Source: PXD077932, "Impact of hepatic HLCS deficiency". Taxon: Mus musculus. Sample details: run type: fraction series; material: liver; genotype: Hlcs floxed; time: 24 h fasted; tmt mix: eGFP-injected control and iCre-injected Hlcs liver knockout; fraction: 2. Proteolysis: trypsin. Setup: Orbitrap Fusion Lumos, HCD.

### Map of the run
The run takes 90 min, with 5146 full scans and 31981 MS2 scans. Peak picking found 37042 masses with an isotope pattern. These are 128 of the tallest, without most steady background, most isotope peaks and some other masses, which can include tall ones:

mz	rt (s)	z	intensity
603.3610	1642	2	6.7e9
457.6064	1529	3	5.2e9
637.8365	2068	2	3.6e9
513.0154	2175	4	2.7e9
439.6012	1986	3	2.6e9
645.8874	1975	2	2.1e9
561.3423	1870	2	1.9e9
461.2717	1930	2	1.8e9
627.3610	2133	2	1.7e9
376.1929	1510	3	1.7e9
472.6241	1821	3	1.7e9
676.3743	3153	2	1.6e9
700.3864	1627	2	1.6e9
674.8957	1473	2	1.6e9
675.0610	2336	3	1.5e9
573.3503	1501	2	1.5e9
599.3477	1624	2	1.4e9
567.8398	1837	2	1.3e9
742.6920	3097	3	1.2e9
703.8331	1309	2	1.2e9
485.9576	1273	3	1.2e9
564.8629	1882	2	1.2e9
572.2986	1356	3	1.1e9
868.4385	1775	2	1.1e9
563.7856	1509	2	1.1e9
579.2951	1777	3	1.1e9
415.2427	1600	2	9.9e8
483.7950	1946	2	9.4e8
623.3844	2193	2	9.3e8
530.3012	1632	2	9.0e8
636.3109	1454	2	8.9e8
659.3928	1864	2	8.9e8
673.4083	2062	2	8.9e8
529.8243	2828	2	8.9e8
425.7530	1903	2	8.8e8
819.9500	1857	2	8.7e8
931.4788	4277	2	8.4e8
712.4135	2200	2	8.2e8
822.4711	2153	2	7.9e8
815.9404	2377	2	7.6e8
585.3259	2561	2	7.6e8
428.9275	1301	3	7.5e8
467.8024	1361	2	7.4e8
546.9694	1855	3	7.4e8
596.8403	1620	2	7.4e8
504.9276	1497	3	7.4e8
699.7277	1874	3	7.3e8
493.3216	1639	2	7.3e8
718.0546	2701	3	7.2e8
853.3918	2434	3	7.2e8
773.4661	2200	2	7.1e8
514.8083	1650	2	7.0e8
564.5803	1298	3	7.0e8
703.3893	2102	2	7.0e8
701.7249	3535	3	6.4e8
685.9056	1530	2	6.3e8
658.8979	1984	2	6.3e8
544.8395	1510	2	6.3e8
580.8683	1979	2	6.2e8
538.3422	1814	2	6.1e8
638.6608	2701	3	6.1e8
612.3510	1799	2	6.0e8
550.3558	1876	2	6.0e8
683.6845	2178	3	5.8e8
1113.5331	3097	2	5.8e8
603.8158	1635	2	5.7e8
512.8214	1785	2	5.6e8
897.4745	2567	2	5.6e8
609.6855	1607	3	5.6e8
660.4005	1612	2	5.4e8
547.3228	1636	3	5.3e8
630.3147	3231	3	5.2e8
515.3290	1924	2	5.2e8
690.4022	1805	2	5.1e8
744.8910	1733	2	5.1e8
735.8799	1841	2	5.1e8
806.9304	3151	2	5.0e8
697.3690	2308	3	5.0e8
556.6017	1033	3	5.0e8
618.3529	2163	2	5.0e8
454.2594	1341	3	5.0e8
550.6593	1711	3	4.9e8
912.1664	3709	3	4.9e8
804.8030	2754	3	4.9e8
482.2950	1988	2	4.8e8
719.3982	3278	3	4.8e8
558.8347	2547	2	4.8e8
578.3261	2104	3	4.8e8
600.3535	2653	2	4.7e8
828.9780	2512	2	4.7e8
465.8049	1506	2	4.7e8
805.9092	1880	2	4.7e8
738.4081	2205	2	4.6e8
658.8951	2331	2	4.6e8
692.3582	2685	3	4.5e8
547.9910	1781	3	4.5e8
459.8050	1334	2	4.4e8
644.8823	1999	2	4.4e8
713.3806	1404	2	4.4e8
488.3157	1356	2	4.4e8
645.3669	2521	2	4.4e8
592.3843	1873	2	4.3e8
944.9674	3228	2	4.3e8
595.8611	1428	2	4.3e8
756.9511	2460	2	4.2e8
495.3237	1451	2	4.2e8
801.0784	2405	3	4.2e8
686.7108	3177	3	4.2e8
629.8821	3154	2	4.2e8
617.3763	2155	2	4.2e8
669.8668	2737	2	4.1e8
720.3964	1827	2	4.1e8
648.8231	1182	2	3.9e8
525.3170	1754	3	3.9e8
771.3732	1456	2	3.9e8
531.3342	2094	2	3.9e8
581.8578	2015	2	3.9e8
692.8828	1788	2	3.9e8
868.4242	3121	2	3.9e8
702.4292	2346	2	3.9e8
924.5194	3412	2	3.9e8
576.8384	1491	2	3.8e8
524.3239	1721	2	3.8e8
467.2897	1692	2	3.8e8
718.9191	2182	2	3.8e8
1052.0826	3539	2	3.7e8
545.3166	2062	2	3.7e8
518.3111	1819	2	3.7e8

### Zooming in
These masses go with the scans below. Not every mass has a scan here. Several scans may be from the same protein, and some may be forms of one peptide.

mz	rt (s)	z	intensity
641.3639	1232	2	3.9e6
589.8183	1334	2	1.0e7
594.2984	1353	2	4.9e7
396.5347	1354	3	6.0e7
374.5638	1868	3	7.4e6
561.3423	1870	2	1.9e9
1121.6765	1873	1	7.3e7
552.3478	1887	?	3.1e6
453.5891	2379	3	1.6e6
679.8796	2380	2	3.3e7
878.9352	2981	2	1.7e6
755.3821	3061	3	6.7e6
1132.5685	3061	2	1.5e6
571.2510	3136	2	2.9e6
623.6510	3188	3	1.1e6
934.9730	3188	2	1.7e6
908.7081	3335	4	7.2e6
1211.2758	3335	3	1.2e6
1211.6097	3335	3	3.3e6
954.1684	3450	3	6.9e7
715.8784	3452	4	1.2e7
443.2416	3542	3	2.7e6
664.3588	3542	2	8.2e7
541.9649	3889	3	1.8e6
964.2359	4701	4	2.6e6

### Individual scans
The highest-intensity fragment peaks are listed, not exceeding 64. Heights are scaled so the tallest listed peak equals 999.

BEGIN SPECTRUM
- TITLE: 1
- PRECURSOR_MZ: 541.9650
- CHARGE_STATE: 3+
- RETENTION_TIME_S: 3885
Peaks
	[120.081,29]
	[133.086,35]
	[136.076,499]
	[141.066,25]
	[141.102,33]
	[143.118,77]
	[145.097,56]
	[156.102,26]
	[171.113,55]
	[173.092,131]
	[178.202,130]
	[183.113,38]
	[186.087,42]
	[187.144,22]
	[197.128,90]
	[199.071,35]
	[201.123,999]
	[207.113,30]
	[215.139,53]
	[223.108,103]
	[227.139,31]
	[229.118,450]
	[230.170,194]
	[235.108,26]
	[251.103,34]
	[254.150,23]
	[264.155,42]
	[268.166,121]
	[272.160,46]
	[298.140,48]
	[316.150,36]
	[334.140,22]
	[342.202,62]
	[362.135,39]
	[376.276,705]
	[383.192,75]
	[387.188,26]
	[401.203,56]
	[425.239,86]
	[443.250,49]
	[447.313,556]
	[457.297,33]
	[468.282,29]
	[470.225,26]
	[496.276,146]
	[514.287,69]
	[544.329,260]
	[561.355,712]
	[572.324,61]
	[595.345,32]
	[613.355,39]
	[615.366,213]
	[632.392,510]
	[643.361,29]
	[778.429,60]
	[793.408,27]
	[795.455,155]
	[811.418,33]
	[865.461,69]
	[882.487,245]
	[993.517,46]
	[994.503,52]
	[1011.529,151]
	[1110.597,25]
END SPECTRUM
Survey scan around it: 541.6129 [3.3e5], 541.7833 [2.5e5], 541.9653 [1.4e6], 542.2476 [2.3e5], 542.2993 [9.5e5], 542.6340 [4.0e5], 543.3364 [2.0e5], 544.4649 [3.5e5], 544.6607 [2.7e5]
Best candidate: DLLTAVESYANAK[TMT6plex]
Chance of being right: 99%
Protein: Kynurenine 3-monooxygenase (Kmo, Q91WN4)
Interpreted peaks: imm Y (136.076) | internal AV-CO (143.118) | internal TA-CO (145.097) | internal AV (171.113) | internal TA (173.092) | internal AN (186.087) | internal LT-CO (187.144) | internal LT-H2O (197.128) | a2 (201.123) | internal YA-CO (207.113) | internal LT (215.139) | internal SY-CO (223.108) | b2 (229.118) | cleaved tag (230.170) | internal YA (235.108) | internal SY (251.103) | internal TAV-H2O (254.150) | internal TAV (272.160) | internal VES-H2O (298.140) | internal VES (316.150) | b3 (342.202) | y1 (376.276) | internal AVES (387.188) | internal TAVE (401.203) | b4-H2O (425.239) | b4 (443.250) | y2 (447.313) | b5-H2O (496.276) | b5 (514.287) | y3-NH3 (544.329) | y3 (561.355) | b6-H2O (595.345) | b6 (613.355) | y4-NH3 (615.366) | y4 (632.392) | y5-NH3 (778.429) | y5 (795.455) | b8-H2O (811.418) | y6-NH3 (865.461) | y6 (882.487) | y7-H2O (993.517) | y7-NH3 (994.503) | y7 (1011.529) | y8 (1110.597)

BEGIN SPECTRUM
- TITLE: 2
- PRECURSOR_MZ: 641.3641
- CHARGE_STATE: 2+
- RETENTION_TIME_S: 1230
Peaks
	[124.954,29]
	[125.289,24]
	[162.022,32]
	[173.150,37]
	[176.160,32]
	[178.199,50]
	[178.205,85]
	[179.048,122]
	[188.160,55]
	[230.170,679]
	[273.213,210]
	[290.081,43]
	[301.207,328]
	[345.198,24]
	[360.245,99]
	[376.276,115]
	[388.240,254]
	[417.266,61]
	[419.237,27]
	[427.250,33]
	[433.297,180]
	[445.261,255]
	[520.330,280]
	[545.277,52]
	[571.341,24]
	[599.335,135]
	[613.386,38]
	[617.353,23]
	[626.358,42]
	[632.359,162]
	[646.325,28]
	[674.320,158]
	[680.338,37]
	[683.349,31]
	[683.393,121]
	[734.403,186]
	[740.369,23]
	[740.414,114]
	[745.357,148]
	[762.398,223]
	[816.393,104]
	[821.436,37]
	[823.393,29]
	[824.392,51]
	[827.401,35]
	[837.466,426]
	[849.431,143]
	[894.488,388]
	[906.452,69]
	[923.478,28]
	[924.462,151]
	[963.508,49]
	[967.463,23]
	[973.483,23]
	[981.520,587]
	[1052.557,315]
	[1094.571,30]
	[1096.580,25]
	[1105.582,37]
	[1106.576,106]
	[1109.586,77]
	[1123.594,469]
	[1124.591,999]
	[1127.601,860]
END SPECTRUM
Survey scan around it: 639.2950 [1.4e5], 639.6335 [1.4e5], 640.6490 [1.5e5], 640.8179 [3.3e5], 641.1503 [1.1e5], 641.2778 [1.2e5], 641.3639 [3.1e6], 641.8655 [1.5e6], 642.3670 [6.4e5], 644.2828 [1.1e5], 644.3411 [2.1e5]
Best candidate: [TMT6plex]-ASGPGYSGK[TMT6plex]
Chance of being right: 99%
Protein: N-acetyltransferase family 8 member 2 (Nat8f2, Q8CHQ9)
Interpreted peaks: cleaved tag (230.170) | a1 (273.213) | b1 (301.207) | a2 (360.245) | y1 (376.276) | b2 (388.240) | a3 (417.266) | y6²⁺ (419.237) | b3-H2O (427.250) | y2 (433.297) | b3 (445.261) | y3 (520.330) | a5 (571.341) | b5 (599.335) | prec-H2O²⁺ (632.359) | y4 (683.393) | a6 (734.403) | y5 (740.414) | b6 (762.398) | a7 (821.436) | y6 (837.466) | b7 (849.431) | y7 (894.488) | b8 (906.452) | y8-H2O (963.508) | y8 (981.520)

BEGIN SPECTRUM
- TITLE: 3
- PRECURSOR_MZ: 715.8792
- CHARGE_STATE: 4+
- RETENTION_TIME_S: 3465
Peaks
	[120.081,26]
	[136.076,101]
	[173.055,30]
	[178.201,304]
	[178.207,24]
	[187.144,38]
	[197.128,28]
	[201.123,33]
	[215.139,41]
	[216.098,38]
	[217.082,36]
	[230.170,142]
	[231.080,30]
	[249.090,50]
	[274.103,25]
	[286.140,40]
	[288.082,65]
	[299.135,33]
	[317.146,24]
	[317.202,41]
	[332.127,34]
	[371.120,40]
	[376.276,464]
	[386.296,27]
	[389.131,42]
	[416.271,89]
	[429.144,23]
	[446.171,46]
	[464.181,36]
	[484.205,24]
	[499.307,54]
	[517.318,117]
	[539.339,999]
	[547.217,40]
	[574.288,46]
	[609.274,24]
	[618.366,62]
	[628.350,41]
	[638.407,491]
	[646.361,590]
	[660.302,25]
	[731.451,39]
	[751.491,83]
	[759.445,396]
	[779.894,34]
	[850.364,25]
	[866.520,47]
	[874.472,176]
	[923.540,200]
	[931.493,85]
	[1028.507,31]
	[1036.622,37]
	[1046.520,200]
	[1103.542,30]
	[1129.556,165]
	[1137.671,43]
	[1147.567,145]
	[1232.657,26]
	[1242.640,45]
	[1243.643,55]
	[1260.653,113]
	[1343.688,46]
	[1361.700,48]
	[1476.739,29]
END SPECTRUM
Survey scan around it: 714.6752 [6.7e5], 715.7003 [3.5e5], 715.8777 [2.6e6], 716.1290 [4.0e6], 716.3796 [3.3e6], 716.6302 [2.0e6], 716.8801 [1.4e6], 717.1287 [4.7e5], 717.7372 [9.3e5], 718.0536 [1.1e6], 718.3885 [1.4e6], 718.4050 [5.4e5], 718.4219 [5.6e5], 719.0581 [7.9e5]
Best candidate: [TMT6plex]-SVTELN[Deamidated]GDTITNTM[Oxidation]TLGDIVYK[TMT6plex]
Chance of being right: 99%
Protein: Fatty acid-binding protein, liver (Fabp1, P12710)
Interpreted peaks: imm Y (136.076) | internal N[Deamidated]G (173.055) | internal TI-CO (187.144) | internal TI-H2O (197.128) | internal VT (201.123) | internal TI (215.139) | internal TN (216.098) | internal DT (217.082) | cleaved tag (230.170) | internal TM[Oxidation]-H2O (231.080) | internal TM[Oxidation] (249.090) | internal GDT (274.103) | internal LN[Deamidated]G (286.140) | internal N[Deamidated]GD (288.082) | internal TNT-H2O (299.135) | internal TNT (317.146) | b1 (317.202) | y1 (376.276) | internal N[Deamidated]GDT (389.131) | b2 (416.271) | internal TNTM[Oxidation] (464.181) | b3-H2O (499.307) | b3 (517.318) | y2 (539.339) | a4 (618.366) | b4-H2O (628.350) | y3 (638.407) | b4 (646.361) | a5 (731.451) | y4 (751.491) | b5 (759.445) | y5 (866.520) | b6 (874.472) | y6 (923.540) | b7 (931.493) | b8-H2O (1028.507) | y7 (1036.622) | b8 (1046.520) | b9-H2O (1129.556) | y8 (1137.671) | b9 (1147.567) | a10 (1232.657) | b10-H2O (1242.640) | b10-H2O 13C (1243.643) | b10 (1260.653) | b11-H2O (1343.688) | b11 (1361.700)

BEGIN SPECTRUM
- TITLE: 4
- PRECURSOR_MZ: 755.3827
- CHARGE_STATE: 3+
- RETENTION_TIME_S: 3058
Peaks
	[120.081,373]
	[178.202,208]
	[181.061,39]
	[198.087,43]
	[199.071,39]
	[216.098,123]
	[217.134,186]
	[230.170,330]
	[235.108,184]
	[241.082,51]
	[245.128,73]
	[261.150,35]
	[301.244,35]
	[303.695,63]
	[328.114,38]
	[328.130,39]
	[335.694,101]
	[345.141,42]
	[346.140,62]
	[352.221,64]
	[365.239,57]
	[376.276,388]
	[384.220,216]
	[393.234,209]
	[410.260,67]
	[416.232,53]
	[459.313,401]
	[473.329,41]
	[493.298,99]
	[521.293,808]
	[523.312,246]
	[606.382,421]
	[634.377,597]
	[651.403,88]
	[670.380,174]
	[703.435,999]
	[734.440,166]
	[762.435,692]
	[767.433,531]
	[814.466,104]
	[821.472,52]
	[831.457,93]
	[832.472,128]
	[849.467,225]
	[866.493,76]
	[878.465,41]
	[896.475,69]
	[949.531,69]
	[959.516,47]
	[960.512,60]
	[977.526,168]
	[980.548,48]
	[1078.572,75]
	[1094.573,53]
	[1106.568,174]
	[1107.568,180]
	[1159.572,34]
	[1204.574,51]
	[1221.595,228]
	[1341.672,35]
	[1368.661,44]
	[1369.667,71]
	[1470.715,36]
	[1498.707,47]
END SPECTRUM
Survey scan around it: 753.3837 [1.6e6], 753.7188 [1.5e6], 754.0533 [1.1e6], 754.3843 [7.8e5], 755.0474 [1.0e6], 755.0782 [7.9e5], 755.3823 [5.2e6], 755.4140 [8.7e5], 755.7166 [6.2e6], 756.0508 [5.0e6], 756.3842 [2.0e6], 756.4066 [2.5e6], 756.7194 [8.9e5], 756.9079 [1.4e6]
Best candidate: [TMT6plex]-YQLQSQEN[Deamidated]FEPFM[Oxidation]K[TMT6plex]
Chance of being right: 98%
Protein: Fatty acid-binding protein, liver (Fabp1, P12710)
Interpreted peaks: imm F (120.081) | internal QS-H2O (198.087) | internal QS (216.098) | internal PF-CO (217.134) | cleaved tag (230.170) | internal PF (245.128) | y3-CH4SO²⁺ (303.695) | y3²⁺ (335.694) | internal SQE (345.141) | y4-CH4SO²⁺ (352.221) | a1 (365.239) | y1 (376.276) | y4²⁺ (384.220) | b1 (393.234) | y2-CH4SO (459.313) | a2 (493.298) | b2 (521.293) | y2 (523.312) | a3 (606.382) | b3 (634.377) | y3 (670.380) | y4-CH4SO (703.435) | a4 (734.440) | b4 (762.435) | y4 (767.433) | a5 (821.472) | b5-H2O (831.457) | y5-CH4SO (832.472) | b5 (849.467) | y5-H2O (878.465) | y5 (896.475) | a6 (949.531) | b6-H2O (959.516) | b6 (977.526) | a7 (1078.572) | y7-CH4SO (1094.573) | b7 (1106.568) | b7 13C (1107.568) | b8-NH3 (1204.574) | b8 (1221.595) | b9 (1368.661) | b9 13C (1369.667)

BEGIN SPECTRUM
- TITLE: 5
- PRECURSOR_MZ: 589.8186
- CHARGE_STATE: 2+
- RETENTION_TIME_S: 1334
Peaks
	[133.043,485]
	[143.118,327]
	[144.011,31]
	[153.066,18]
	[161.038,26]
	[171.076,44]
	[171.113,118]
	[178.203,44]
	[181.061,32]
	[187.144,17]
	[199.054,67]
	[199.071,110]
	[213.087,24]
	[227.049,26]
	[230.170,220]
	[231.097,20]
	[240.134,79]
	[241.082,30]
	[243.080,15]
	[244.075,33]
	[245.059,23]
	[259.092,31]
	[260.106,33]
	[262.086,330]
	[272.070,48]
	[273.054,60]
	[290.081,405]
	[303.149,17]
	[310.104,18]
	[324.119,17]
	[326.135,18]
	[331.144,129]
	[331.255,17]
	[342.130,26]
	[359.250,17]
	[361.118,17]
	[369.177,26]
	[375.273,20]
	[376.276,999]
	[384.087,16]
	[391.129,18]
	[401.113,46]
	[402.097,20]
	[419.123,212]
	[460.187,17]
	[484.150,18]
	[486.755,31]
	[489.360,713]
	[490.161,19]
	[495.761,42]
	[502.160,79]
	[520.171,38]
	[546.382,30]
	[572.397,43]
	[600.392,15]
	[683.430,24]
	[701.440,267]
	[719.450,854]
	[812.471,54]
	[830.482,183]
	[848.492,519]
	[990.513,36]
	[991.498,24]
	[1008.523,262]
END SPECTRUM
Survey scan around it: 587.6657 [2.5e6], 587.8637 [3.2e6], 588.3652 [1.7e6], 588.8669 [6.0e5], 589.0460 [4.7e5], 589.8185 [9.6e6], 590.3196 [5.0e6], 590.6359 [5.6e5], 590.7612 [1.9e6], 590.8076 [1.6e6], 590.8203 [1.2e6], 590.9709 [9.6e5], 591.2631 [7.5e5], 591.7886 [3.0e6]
Best candidate: AVC[Carbamidomethyl]EETLK[TMT6plex]
Chance of being right: 98%
Protein: Citramalyl-CoA lyase, mitochondrial (Clybl, Q8R4N0)
Interpreted peaks: imm C(cam) (133.043) | a2 (143.118) | b2 (171.113) | internal ET-H2O (213.087) | cleaved tag (230.170) | internal ET (231.097) | internal EE-H2O (241.082) | internal EE (259.092) | internal VC[Carbamidomethyl] (260.106) | internal C[Carbamidomethyl]E-CO (262.086) | internal C[Carbamidomethyl]E-H2O (272.070) | internal C[Carbamidomethyl]E (290.081) | a3 (303.149) | b3 (331.144) | y1-NH3 (359.250) | y1 (376.276) | internal C[Carbamidomethyl]EE-H2O (401.113) | internal C[Carbamidomethyl]EE (419.123) | b4 (460.187) | y2 (489.360) | y6-H2O²⁺ (495.761) | internal C[Carbamidomethyl]EET (520.171) | y3-H2O (572.397) | y4-H2O (701.440) | y4 (719.450) | y5-H2O (830.482) | y5 (848.492) | y6-H2O (990.513) | y6-NH3 (991.498) | y6 (1008.523)

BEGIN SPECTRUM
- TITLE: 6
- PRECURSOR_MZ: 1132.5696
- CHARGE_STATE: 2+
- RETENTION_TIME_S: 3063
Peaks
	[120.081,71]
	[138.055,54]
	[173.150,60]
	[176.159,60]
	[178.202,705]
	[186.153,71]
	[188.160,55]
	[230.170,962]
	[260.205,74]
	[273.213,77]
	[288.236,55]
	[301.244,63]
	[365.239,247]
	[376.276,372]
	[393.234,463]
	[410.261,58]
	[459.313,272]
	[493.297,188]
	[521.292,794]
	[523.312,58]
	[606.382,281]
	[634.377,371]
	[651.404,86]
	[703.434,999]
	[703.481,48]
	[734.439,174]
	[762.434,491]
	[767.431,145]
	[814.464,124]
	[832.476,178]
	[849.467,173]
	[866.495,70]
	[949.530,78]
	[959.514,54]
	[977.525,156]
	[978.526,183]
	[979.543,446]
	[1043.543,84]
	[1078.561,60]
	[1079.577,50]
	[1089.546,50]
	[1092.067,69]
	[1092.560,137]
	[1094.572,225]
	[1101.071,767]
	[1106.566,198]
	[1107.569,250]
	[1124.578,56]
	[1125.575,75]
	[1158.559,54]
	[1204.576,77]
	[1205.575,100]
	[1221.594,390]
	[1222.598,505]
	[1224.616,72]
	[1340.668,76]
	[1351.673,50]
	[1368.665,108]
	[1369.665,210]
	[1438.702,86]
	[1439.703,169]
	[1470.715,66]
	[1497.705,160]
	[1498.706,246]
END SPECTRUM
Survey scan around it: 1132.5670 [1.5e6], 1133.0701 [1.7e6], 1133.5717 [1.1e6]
Same neutral mass as scan 4, at another charge and at about the same time. Shared peaks include scan 4's b5, b6, b7, b8, b9, y1, y2 and y4.
Best candidate: [TMT6plex]-YQLQSQEN[Deamidated]FEPFM[Oxidation]K[TMT6plex]
Chance of being right: 99%
Protein: Fatty acid-binding protein, liver (Fabp1, P12710)
Interpreted peaks: imm F (120.081) | cleaved tag (230.170) | a1 (365.239) | y1 (376.276) | b1 (393.234) | y2-CH4SO (459.313) | a2 (493.297) | b2 (521.292) | y2 (523.312) | a3 (606.382) | b3 (634.377) | y4-CH4SO (703.434) | a4 (734.439) | b4 (762.434) | y4 (767.431) | y5-CH4SO (832.476) | b5 (849.467) | a6 (949.530) | b6-H2O (959.514) | b6 (977.525) | b6 13C (978.526) | y6-CH4SO (979.543) | y6 (1043.543) | b7-NH3 (1089.546) | y7-CH4SO (1094.572) | b7 (1106.566) | b7 13C (1107.569) | b8-NH3 (1204.576) | b8-NH3 13C (1205.575) | b8 (1221.594) | b8 13C (1222.598) | a9 (1340.668) | y9-CH4SO (1351.673) | b9 (1368.665) | y10-CH4SO (1438.702) | b10 (1497.705) | b10 13C (1498.706)

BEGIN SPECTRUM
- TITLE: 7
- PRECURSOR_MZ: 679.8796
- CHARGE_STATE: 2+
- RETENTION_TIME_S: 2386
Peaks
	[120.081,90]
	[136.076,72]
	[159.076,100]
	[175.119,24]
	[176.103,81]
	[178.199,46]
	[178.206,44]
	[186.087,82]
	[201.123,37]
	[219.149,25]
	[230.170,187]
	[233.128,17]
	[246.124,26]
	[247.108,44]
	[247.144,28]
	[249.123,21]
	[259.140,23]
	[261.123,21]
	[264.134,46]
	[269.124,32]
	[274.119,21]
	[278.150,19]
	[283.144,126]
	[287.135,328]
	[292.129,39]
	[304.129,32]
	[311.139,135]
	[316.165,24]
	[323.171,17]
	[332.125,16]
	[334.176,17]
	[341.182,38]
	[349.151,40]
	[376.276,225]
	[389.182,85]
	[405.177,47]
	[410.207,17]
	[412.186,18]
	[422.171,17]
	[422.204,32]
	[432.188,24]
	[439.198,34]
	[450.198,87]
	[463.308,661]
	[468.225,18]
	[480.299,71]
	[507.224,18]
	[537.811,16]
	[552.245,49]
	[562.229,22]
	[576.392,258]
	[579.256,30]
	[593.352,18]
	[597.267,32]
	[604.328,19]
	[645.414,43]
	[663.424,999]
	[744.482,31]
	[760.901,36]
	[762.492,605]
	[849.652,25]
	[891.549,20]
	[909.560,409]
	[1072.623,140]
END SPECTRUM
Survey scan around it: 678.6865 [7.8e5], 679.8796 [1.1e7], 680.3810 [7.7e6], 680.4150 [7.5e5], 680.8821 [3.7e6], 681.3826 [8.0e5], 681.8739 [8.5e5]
Best candidate: TGQYFVSISK[TMT6plex]
Chance of being right: 99%
Protein: N-acetyltransferase family 8 member 2 (Nat8f2, Q8CHQ9)
Interpreted peaks: imm F (120.081) | imm Y (136.076) | b2 (159.076) | internal GQ (186.087) | internal SI (201.123) | internal FV-CO (219.149) | cleaved tag (230.170) | internal FV (247.144) | a3 (259.140) | internal QY-CO (264.134) | b3-H2O (269.124) | internal YF-CO (283.144) | b3 (287.135) | internal QY (292.129) | internal YF (311.139) | internal FVS-H2O (316.165) | internal FVS (334.176) | internal GQY (349.151) | y1 (376.276) | internal YFV (410.207) | a4 (422.204) | b4-H2O (432.188) | internal QYF (439.198) | b4 (450.198) | y2 (463.308) | y3 (576.392) | b5-H2O (579.256) | b5 (597.267) | y4-H2O (645.414) | y4 (663.424) | y5-H2O (744.482) | y5 (762.492) | y6-H2O (891.549) | y6 (909.560) | y7 (1072.623)

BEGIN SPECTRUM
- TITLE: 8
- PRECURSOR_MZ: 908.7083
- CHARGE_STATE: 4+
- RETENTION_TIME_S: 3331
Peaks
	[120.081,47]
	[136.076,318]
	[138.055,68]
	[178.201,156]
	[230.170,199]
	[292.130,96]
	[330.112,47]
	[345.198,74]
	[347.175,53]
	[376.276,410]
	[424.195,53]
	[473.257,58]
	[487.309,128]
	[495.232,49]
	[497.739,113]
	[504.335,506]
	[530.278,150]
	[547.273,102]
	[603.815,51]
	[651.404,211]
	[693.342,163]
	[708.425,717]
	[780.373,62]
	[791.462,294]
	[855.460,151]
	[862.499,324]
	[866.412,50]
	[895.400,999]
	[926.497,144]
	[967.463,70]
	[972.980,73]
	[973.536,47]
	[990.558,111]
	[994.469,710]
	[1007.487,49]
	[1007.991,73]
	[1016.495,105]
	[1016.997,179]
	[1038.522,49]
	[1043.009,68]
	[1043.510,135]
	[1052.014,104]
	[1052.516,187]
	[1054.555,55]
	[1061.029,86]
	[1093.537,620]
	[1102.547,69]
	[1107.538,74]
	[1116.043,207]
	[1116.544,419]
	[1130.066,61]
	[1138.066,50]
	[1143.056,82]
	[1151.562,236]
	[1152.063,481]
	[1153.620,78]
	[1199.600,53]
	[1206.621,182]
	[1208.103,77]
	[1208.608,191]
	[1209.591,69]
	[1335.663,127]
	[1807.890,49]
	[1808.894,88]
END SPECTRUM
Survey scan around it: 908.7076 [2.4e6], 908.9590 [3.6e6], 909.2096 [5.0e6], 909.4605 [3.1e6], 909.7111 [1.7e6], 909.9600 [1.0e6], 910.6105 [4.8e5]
Best candidate: [TMT6plex]-DQGYSDVVLETGSVQHSAQALYQAM[Oxidation]GFQK[TMT6plex]
Chance of being right: 99%
Protein: N-acetyltransferase family 8 member 2 (Nat8f2, Q8CHQ9)
Interpreted peaks: imm F (120.081) | imm Y (136.076) | cleaved tag (230.170) | internal YQ (292.130) | b1 (345.198) | y1 (376.276) | internal QHSA (424.195) | b2 (473.257) | y2-NH3 (487.309) | y2 (504.335) | b3 (530.278) | y3 (651.404) | b4 (693.342) | y4 (708.425) | b5 (780.373) | y5-CH4SO (791.462) | y5 (855.460) | y6-CH4SO (862.499) | b6 (895.400) | y6 (926.497) | b16²⁺ (972.980) | y7-CH4SO (990.558) | b7 (994.469) | b17-H2O²⁺ (1007.487) | b17-NH3²⁺ (1007.991) | b17²⁺ (1016.495) | b17²⁺ 13C (1016.997) | b18-H2O²⁺ (1043.009) | b18-NH3²⁺ (1043.510) | b18²⁺ (1052.014) | b18²⁺ 13C (1052.516) | y7 (1054.555) | b8 (1093.537) | b19-NH3²⁺ (1107.538) | b19²⁺ (1116.043) | b19²⁺ 13C (1116.544) | b20-NH3²⁺ (1143.056) | b20²⁺ (1151.562) | b20²⁺ 13C (1152.063) | y8-CH4SO (1153.620) | b21-NH3²⁺ (1199.600) | b9 (1206.621) | b21²⁺ (1208.103) | b21²⁺ 13C (1208.608) | b10 (1335.663) | b15 (1807.890) | b15 13C (1808.894)

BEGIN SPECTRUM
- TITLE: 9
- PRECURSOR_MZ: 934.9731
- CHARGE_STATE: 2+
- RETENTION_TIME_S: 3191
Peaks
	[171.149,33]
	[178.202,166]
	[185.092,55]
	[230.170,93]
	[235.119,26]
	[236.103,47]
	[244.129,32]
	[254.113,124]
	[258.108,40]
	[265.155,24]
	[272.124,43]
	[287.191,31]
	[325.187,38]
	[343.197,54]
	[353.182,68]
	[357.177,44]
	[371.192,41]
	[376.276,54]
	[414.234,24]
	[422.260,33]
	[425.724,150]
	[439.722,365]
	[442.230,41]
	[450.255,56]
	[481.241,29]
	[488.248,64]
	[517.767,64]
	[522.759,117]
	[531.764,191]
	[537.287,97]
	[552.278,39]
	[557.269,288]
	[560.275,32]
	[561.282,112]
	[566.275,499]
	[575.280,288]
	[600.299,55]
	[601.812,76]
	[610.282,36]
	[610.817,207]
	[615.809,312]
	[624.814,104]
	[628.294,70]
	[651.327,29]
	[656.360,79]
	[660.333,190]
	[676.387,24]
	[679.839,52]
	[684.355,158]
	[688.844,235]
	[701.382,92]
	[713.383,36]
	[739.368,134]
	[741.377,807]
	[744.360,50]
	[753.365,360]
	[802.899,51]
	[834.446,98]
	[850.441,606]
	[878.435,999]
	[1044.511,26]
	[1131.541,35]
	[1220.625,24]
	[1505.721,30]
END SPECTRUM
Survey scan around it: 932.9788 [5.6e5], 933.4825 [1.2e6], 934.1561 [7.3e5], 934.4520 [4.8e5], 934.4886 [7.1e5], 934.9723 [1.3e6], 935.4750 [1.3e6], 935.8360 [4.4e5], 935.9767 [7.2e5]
Best candidate: [TMT6plex]-GYSFGHPSSVAGEVVF
Chance of being right: 99%
Protein: Carbamoyl-phosphate synthase [ammonia], mitochondrial (Cps1, Q8C196)
Interpreted peaks: internal PS (185.092) | cleaved tag (230.170) | internal HP (235.119) | internal PSS-H2O (254.113) | internal AGE (258.108) | y2 (265.155) | internal PSS (272.124) | b1 (287.191) | internal VAGE (357.177) | internal PSSV (371.192) | a2 (422.260) | internal PSSVA (442.230) | b2 (450.255) | b8-H2O²⁺ (522.759) | b8²⁺ (531.764) | b3 (537.287) | b9-H2O²⁺ (566.275) | b9²⁺ (575.280) | b10-H2O²⁺ (615.809) | b10²⁺ (624.814) | b11-H2O²⁺ (651.327) | a4 (656.360) | b11²⁺ (660.333) | b12-H2O²⁺ (679.839) | b4 (684.355) | b12²⁺ (688.844) | a5 (713.383) | b5 (741.377) | b13-H2O²⁺ (744.360) | b13²⁺ (753.365) | b14²⁺ (802.899) | a6 (850.441) | b6 (878.435) | b8-H2O (1044.511) | b9-H2O (1131.541) | b13 (1505.721)

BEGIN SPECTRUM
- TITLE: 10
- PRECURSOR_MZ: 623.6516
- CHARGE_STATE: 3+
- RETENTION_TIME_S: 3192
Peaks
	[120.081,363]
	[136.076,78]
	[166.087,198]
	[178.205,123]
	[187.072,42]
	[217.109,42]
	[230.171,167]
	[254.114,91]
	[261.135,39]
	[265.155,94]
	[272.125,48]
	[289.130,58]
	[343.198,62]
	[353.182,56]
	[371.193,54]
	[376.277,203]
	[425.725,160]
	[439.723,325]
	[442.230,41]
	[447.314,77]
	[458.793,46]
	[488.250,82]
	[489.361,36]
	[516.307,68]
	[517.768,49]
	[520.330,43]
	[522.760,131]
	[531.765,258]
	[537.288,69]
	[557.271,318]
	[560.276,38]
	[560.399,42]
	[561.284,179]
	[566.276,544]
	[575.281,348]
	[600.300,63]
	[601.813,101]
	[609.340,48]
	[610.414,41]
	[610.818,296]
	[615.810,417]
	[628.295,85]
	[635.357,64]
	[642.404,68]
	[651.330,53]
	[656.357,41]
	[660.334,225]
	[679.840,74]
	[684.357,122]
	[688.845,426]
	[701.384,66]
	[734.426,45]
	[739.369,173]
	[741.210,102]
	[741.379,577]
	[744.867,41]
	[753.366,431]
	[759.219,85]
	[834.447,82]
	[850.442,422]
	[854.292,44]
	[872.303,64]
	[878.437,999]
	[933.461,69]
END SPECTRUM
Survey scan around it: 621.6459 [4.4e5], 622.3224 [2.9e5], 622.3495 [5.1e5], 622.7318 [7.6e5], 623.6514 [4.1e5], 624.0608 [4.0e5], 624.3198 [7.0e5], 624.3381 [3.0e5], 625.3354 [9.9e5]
Same neutral mass as scan 9, in a different charge state and at about the same time. Shared peaks include that scan's b5, b6, b8²⁺, b9²⁺, b11²⁺, b12²⁺, b13²⁺ and y2.
Best candidate: [TMT6plex]-GYSFGHPSSVAGEVVF
Chance of being right: 99%
Protein: Carbamoyl-phosphate synthase [ammonia], mitochondrial (Cps1, Q8C196)
Interpreted peaks: imm F (120.081) | imm Y (136.076) | y1 (166.087) | internal GE (187.072) | cleaved tag (230.171) | internal PSS-H2O (254.114) | y2 (265.155) | internal PSS (272.125) | internal PSSV (371.193) | b6²⁺ (439.723) | internal PSSVA (442.230) | b7²⁺ (488.250) | b8-H2O²⁺ (522.760) | b8²⁺ (531.765) | b3 (537.288) | b9-H2O²⁺ (566.276) | b9²⁺ (575.281) | b10-H2O²⁺ (615.810) | b11-H2O²⁺ (651.330) | b11²⁺ (660.334) | b12-H2O²⁺ (679.840) | b4 (684.357) | b12²⁺ (688.845) | b5 (741.379) | b13²⁺ (753.366) | a6 (850.442) | b6 (878.437)

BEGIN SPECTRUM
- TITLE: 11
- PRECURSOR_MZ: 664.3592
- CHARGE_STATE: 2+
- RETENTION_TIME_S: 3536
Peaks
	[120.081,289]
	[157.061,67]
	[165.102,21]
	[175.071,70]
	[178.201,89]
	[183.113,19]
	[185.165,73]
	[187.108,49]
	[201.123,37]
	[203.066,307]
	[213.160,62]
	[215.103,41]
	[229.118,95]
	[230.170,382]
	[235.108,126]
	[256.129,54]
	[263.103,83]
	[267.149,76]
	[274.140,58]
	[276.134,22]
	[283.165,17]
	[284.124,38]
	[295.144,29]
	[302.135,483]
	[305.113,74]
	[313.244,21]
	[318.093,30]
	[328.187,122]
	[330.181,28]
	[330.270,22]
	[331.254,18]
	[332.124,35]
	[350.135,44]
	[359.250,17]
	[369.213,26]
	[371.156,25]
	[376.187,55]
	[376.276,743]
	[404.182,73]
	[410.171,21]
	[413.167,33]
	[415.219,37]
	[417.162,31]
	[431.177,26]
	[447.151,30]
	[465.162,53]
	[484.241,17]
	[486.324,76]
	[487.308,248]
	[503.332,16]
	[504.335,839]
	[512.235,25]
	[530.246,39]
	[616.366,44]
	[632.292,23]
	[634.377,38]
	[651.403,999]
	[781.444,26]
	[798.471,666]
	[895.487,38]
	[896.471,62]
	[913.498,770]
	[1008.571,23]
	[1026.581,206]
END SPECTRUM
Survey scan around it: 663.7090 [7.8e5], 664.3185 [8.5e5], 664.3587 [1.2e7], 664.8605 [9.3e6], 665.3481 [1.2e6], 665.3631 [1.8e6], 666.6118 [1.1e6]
Best candidate: SDVLDFFQK[TMT6plex]
Chance of being right: 99%
Protein: Kynurenine 3-monooxygenase (Kmo, Q91WN4)
Interpreted peaks: imm F (120.081) | a2 (175.071) | internal VL-CO (185.165) | internal DV-CO (187.108) | internal LD-CO (201.123) | b2 (203.066) | internal VL (213.160) | internal DV (215.103) | internal LD (229.118) | cleaved tag (230.170) | internal DF-CO (235.108) | internal DF (263.103) | internal FF-CO (267.149) | a3 (274.140) | internal FQ (276.134) | b3-H2O (284.124) | internal FF (295.144) | b3 (302.135) | internal DVL (328.187) | y1-NH3 (359.250) | internal LDF (376.187) | y1 (376.276) | internal DFF (410.171) | b4 (415.219) | y2-H2O (486.324) | y2-NH3 (487.308) | y2 (504.335) | b5-H2O (512.235) | b5 (530.246) | y3-NH3 (634.377) | y3 (651.403) | y4-NH3 (781.444) | y4 (798.471) | y5-H2O (895.487) | y5-NH3 (896.471) | y5 (913.498) | y6-H2O (1008.571) | y6 (1026.581)

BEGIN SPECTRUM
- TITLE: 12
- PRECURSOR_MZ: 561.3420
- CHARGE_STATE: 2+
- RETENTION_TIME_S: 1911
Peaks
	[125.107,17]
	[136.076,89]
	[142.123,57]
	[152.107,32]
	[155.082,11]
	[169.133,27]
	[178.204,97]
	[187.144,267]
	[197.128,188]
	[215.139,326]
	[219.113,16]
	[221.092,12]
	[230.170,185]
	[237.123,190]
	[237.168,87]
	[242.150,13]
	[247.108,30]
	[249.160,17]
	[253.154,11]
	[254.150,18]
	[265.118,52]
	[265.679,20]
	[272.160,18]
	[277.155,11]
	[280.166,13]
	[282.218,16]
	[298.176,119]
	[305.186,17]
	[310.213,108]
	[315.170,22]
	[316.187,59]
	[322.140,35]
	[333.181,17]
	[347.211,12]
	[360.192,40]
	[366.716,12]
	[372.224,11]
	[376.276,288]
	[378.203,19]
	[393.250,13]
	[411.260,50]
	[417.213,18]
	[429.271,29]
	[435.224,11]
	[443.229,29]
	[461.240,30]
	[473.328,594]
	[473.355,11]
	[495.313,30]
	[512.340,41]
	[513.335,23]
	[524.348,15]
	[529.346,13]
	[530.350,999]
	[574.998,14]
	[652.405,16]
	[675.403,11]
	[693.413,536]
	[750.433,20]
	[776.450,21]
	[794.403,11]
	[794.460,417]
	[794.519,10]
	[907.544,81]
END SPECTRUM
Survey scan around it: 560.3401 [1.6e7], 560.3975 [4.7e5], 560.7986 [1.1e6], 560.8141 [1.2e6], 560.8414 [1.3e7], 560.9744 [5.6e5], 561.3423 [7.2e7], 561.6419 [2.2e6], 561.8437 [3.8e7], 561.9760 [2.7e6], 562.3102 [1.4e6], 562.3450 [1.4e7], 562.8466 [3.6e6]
Best candidate: LTITYGPK[TMT6plex]
Chance of being right: 99%
Protein: Fatty acid-binding protein, liver (Fabp1, P12710)
Interpreted peaks: imm Y (136.076) | internal GP (155.082) | a2 (187.144) | b2-H2O (197.128) | b2 (215.139) | internal YG (221.092) | cleaved tag (230.170) | internal TY-CO (237.123) | internal TY-H2O (247.108) | internal TY (265.118) | internal TIT-H2O (298.176) | b3-H2O (310.213) | internal TIT (316.187) | internal TYG (322.140) | y4²⁺ (347.211) | internal ITY-H2O (360.192) | y1 (376.276) | internal ITY (378.203) | b4-H2O (411.260) | b4 (429.271) | internal ITYG (435.224) | y2 (473.328) | y3-H2O (512.340) | y3 (530.350) | y4-H2O (675.403) | y4 (693.413) | y5-H2O (776.450) | y5 (794.460) | y6 (907.544)

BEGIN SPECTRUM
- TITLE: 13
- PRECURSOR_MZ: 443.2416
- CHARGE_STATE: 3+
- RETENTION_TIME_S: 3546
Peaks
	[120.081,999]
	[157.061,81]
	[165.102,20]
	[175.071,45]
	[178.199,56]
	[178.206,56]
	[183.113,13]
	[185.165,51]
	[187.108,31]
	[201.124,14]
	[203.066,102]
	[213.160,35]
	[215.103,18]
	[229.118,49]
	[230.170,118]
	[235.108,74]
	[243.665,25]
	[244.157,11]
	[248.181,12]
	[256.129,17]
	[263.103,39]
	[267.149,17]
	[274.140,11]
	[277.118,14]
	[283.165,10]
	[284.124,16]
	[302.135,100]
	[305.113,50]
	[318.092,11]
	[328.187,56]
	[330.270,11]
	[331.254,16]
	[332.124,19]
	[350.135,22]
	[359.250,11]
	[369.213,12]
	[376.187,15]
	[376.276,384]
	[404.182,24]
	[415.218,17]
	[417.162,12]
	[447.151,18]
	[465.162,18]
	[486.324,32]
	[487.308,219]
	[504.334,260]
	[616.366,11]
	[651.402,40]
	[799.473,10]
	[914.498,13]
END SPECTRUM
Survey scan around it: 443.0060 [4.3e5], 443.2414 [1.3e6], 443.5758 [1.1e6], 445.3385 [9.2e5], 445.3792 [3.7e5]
The same neutral mass as scan 11, in a different charge state and at about the same time. Shared peaks include scan 11's b2, b3, b4, y1, y2 and y3.
Best candidate: SDVLDFFQK[TMT6plex]
Chance of being right: 99%
Protein: Kynurenine 3-monooxygenase (Kmo, Q91WN4)
Interpreted peaks: imm F (120.081) | a2 (175.071) | internal VL-CO (185.165) | internal DV-CO (187.108) | internal LD-CO (201.124) | b2 (203.066) | internal VL (213.160) | internal DV (215.103) | internal LD (229.118) | cleaved tag (230.170) | internal DF-CO (235.108) | y2-NH3²⁺ (244.157) | internal DF (263.103) | a3 (274.140) | b3-H2O (284.124) | b3 (302.135) | internal DVL (328.187) | y1-NH3 (359.250) | internal LDF (376.187) | y1 (376.276) | b4 (415.218) | y2-H2O (486.324) | y2-NH3 (487.308) | y2 (504.334) | y3 (651.402)

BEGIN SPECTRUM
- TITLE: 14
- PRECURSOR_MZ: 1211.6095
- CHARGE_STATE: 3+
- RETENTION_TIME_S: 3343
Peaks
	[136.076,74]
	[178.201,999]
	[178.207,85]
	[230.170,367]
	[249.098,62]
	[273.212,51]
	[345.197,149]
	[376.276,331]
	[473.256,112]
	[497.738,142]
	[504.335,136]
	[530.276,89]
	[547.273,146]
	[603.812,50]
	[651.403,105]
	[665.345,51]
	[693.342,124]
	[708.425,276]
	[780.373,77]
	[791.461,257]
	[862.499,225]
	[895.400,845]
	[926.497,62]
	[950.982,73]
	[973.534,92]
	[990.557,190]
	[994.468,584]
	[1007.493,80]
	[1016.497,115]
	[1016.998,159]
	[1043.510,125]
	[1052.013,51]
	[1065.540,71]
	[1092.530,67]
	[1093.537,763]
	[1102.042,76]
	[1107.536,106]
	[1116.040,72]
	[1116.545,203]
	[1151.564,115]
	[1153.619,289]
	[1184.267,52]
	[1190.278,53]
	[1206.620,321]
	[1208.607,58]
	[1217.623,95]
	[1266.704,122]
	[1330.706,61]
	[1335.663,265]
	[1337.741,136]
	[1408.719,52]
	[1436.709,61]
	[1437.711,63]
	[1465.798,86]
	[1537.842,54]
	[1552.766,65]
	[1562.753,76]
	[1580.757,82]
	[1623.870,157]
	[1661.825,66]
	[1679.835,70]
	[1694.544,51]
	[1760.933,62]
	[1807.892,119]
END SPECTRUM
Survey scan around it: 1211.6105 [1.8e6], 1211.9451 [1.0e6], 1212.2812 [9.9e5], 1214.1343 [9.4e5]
Best candidate: [TMT6plex]-DQGYSDVVLETGSVQHSAQALYQAM[Oxidation]GFQK[TMT6plex] selected as M+1
Chance of being right: 99%
Protein: N-acetyltransferase family 8 member 2 (Nat8f2, Q8CHQ9)
Interpreted peaks: imm Y (136.076) | cleaved tag (230.170) | b1 (345.197) | y1 (376.276) | b2 (473.256) | y2 (504.335) | b3 (530.276) | y3 (651.403) | a4 (665.345) | b4 (693.342) | y4 (708.425) | b5 (780.373) | y5-CH4SO (791.461) | y6-CH4SO (862.499) | b6 (895.400) | y6 (926.497) | y7-CH4SO (990.557) | b7 (994.468) | b17-H2O²⁺ (1007.493) | b17²⁺ (1016.497) | b17²⁺ 13C (1016.998) | b18-NH3²⁺ (1043.510) | b18²⁺ (1052.013) | a8 (1065.540) | b8 (1093.537) | b19-NH3²⁺ (1107.536) | b19²⁺ (1116.040) | b19²⁺ 13C (1116.545) | b20²⁺ (1151.564) | y8-CH4SO (1153.619) | b9 (1206.620) | y8 (1217.623) | y9-CH4SO (1266.704) | y9 (1330.706) | b10 (1335.663) | y10-CH4SO (1337.741) | a11 (1408.719) | b11 (1436.709) | b11 13C (1437.711) | y11-CH4SO (1465.798) | a13 (1552.766) | b13-H2O (1562.753) | b13 (1580.757) | y13-CH4SO (1623.870) | b14-H2O (1661.825) | b14 (1679.835) | y14-CH4SO (1760.933) | b15 (1807.892)

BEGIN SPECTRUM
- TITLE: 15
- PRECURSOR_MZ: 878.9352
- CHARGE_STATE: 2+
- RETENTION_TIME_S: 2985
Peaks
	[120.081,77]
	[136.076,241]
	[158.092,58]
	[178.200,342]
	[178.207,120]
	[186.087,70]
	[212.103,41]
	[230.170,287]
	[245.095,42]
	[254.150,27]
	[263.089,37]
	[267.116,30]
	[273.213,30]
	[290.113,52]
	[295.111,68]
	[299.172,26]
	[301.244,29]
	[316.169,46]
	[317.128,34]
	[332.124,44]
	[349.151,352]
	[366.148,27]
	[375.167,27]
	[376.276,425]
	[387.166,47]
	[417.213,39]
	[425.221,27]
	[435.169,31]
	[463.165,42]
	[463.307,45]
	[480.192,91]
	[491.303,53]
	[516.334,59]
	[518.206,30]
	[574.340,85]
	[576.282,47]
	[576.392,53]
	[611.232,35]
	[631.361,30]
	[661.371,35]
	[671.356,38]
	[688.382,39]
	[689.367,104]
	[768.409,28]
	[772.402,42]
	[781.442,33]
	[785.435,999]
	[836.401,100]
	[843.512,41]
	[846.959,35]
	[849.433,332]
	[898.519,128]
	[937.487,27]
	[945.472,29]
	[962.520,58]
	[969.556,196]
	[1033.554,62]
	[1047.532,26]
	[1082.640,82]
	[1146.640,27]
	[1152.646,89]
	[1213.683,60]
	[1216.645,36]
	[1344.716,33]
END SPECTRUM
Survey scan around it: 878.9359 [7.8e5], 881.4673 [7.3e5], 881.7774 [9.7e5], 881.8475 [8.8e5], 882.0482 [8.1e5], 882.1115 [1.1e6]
Best candidate: NAYMMIALPNM[Oxidation]DK[TMT6plex]
Chance of being right: 95%
Protein: Kynurenine 3-monooxygenase (Kmo, Q91WN4)
Interpreted peaks: imm Y (136.076) | a2 (158.092) | b2 (186.087) | cleaved tag (230.170) | internal MIA (316.169) | b3-NH3 (332.124) | b3 (349.151) | internal AYM (366.148) | y1 (376.276) | b4-NH3 (463.165) | b4 (480.192) | y2 (491.303) | y3-CH4SO (574.340) | b5 (611.232) | y4-CH4SO (688.382) | y5-CH4SO (785.435) | y5 (849.433) | y6-CH4SO (898.519) | y6 (962.520) | y7-CH4SO (969.556) | y7 (1033.554) | y8-CH4SO (1082.640) | y8 (1146.640) | y9-CH4SO (1213.683) | y10-CH4SO (1344.716)

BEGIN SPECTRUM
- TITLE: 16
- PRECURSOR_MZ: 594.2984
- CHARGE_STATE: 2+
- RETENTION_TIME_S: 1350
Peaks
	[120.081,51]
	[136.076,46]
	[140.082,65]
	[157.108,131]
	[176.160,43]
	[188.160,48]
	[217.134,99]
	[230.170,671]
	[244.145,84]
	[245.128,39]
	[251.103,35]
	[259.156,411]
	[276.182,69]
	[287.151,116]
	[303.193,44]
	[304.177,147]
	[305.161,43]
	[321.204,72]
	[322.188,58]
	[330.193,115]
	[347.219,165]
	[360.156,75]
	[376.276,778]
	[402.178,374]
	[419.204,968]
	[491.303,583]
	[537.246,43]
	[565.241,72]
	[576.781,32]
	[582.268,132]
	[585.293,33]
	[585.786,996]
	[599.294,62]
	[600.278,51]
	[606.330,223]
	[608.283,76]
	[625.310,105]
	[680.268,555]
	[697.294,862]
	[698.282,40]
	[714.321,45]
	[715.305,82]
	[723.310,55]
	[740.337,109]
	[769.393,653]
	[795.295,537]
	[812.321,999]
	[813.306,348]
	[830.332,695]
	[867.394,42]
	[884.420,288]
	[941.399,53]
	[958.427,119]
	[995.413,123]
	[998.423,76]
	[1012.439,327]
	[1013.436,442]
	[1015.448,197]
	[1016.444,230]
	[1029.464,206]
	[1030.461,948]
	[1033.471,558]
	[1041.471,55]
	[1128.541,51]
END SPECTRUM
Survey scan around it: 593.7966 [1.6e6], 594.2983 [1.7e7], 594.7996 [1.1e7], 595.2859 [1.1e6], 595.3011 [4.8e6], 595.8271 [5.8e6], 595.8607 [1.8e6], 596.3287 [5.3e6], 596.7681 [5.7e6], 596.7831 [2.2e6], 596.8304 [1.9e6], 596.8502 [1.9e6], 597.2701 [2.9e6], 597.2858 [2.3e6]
Best candidate: RFDYDDK[TMT6plex]
Chance of being right: 98%
Protein: Cytochrome P450 2E1 (Cyp2e1, Q05421)
Interpreted peaks: imm F (120.081) | imm Y (136.076) | cleaved tag (230.170) | a2 (276.182) | b2-NH3 (287.151) | b2 (304.177) | y1 (376.276) | b3-NH3 (402.178) | b3 (419.204) | y2 (491.303) | b4-NH3 (565.241) | b4 (582.268) | prec-H2O²⁺ (585.293) | prec-NH3²⁺ (585.786) | y3 (606.330) | b5-NH3 (680.268) | b5 (697.294) | y4 (769.393) | b6-NH3 (795.295) | b6 (812.321) | y5-NH3 (867.394) | y5 (884.420)

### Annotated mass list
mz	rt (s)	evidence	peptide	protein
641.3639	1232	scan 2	[TMT6plex]-ASGPGYSGK[TMT6plex]	Nat8f2
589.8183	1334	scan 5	AVC[Carbamidomethyl]EETLK[TMT6plex]	Clybl
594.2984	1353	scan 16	RFDYDDK[TMT6plex]	Cyp2e1
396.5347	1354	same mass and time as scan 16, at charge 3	RFDYDDK[TMT6plex]	Cyp2e1
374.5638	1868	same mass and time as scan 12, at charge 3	LTITYGPK[TMT6plex]	Fabp1
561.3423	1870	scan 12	LTITYGPK[TMT6plex]	Fabp1
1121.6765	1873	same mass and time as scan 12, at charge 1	LTITYGPK[TMT6plex]	Fabp1
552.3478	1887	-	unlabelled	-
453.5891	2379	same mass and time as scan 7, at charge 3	TGQYFVSISK[TMT6plex]	Nat8f2
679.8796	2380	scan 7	TGQYFVSISK[TMT6plex]	Nat8f2
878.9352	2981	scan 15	NAYMMIALPNM[Oxidation]DK[TMT6plex]	Kmo
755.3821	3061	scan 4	[TMT6plex]-YQLQSQEN[Deamidated]FEPFM[Oxidation]K[TMT6plex]	Fabp1
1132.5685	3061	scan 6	[TMT6plex]-YQLQSQEN[Deamidated]FEPFM[Oxidation]K[TMT6plex]	Fabp1
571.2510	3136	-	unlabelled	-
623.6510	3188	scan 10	[TMT6plex]-GYSFGHPSSVAGEVVF	Cps1
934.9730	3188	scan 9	[TMT6plex]-GYSFGHPSSVAGEVVF	Cps1
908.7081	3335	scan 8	[TMT6plex]-DQGYSDVVLETGSVQHSAQALYQAM[Oxidation]GFQK[TMT6plex]	Nat8f2
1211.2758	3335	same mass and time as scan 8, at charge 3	[TMT6plex]-DQGYSDVVLETGSVQHSAQALYQAM[Oxidation]GFQK[TMT6plex]	Nat8f2
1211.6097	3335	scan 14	[TMT6plex]-DQGYSDVVLETGSVQHSAQALYQAM[Oxidation]GFQK[TMT6plex] selected as M+1	Nat8f2
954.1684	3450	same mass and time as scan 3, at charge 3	[TMT6plex]-SVTELN[Deamidated]GDTITNTM[Oxidation]TLGDIVYK[TMT6plex]	Fabp1
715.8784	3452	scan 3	[TMT6plex]-SVTELN[Deamidated]GDTITNTM[Oxidation]TLGDIVYK[TMT6plex]	Fabp1
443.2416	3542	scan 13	SDVLDFFQK[TMT6plex]	Kmo
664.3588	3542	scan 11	SDVLDFFQK[TMT6plex]	Kmo
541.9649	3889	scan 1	DLLTAVESYANAK[TMT6plex]	Kmo
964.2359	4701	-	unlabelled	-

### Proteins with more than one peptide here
- Scans 1, 11, 13 and 15: 3 peptides of Kynurenine 3-monooxygenase (Kmo, Q91WN4). These scans cover residues 117-129, 219-231 and 251-259 of its 479 residues.
- Scans 2, 7, 8 and 14: 3 peptides of N-acetyltransferase family 8 member 2 (Nat8f2, Q8CHQ9). These scans cover residues 166-204 and 221-229 of its 238 residues.
- Scans 3, 4, 6 and 12: 3 peptides of Fatty acid-binding protein, liver (Fabp1, P12710). These scans cover residues 7-20, 50-57 and 100-121 of its 127 residues.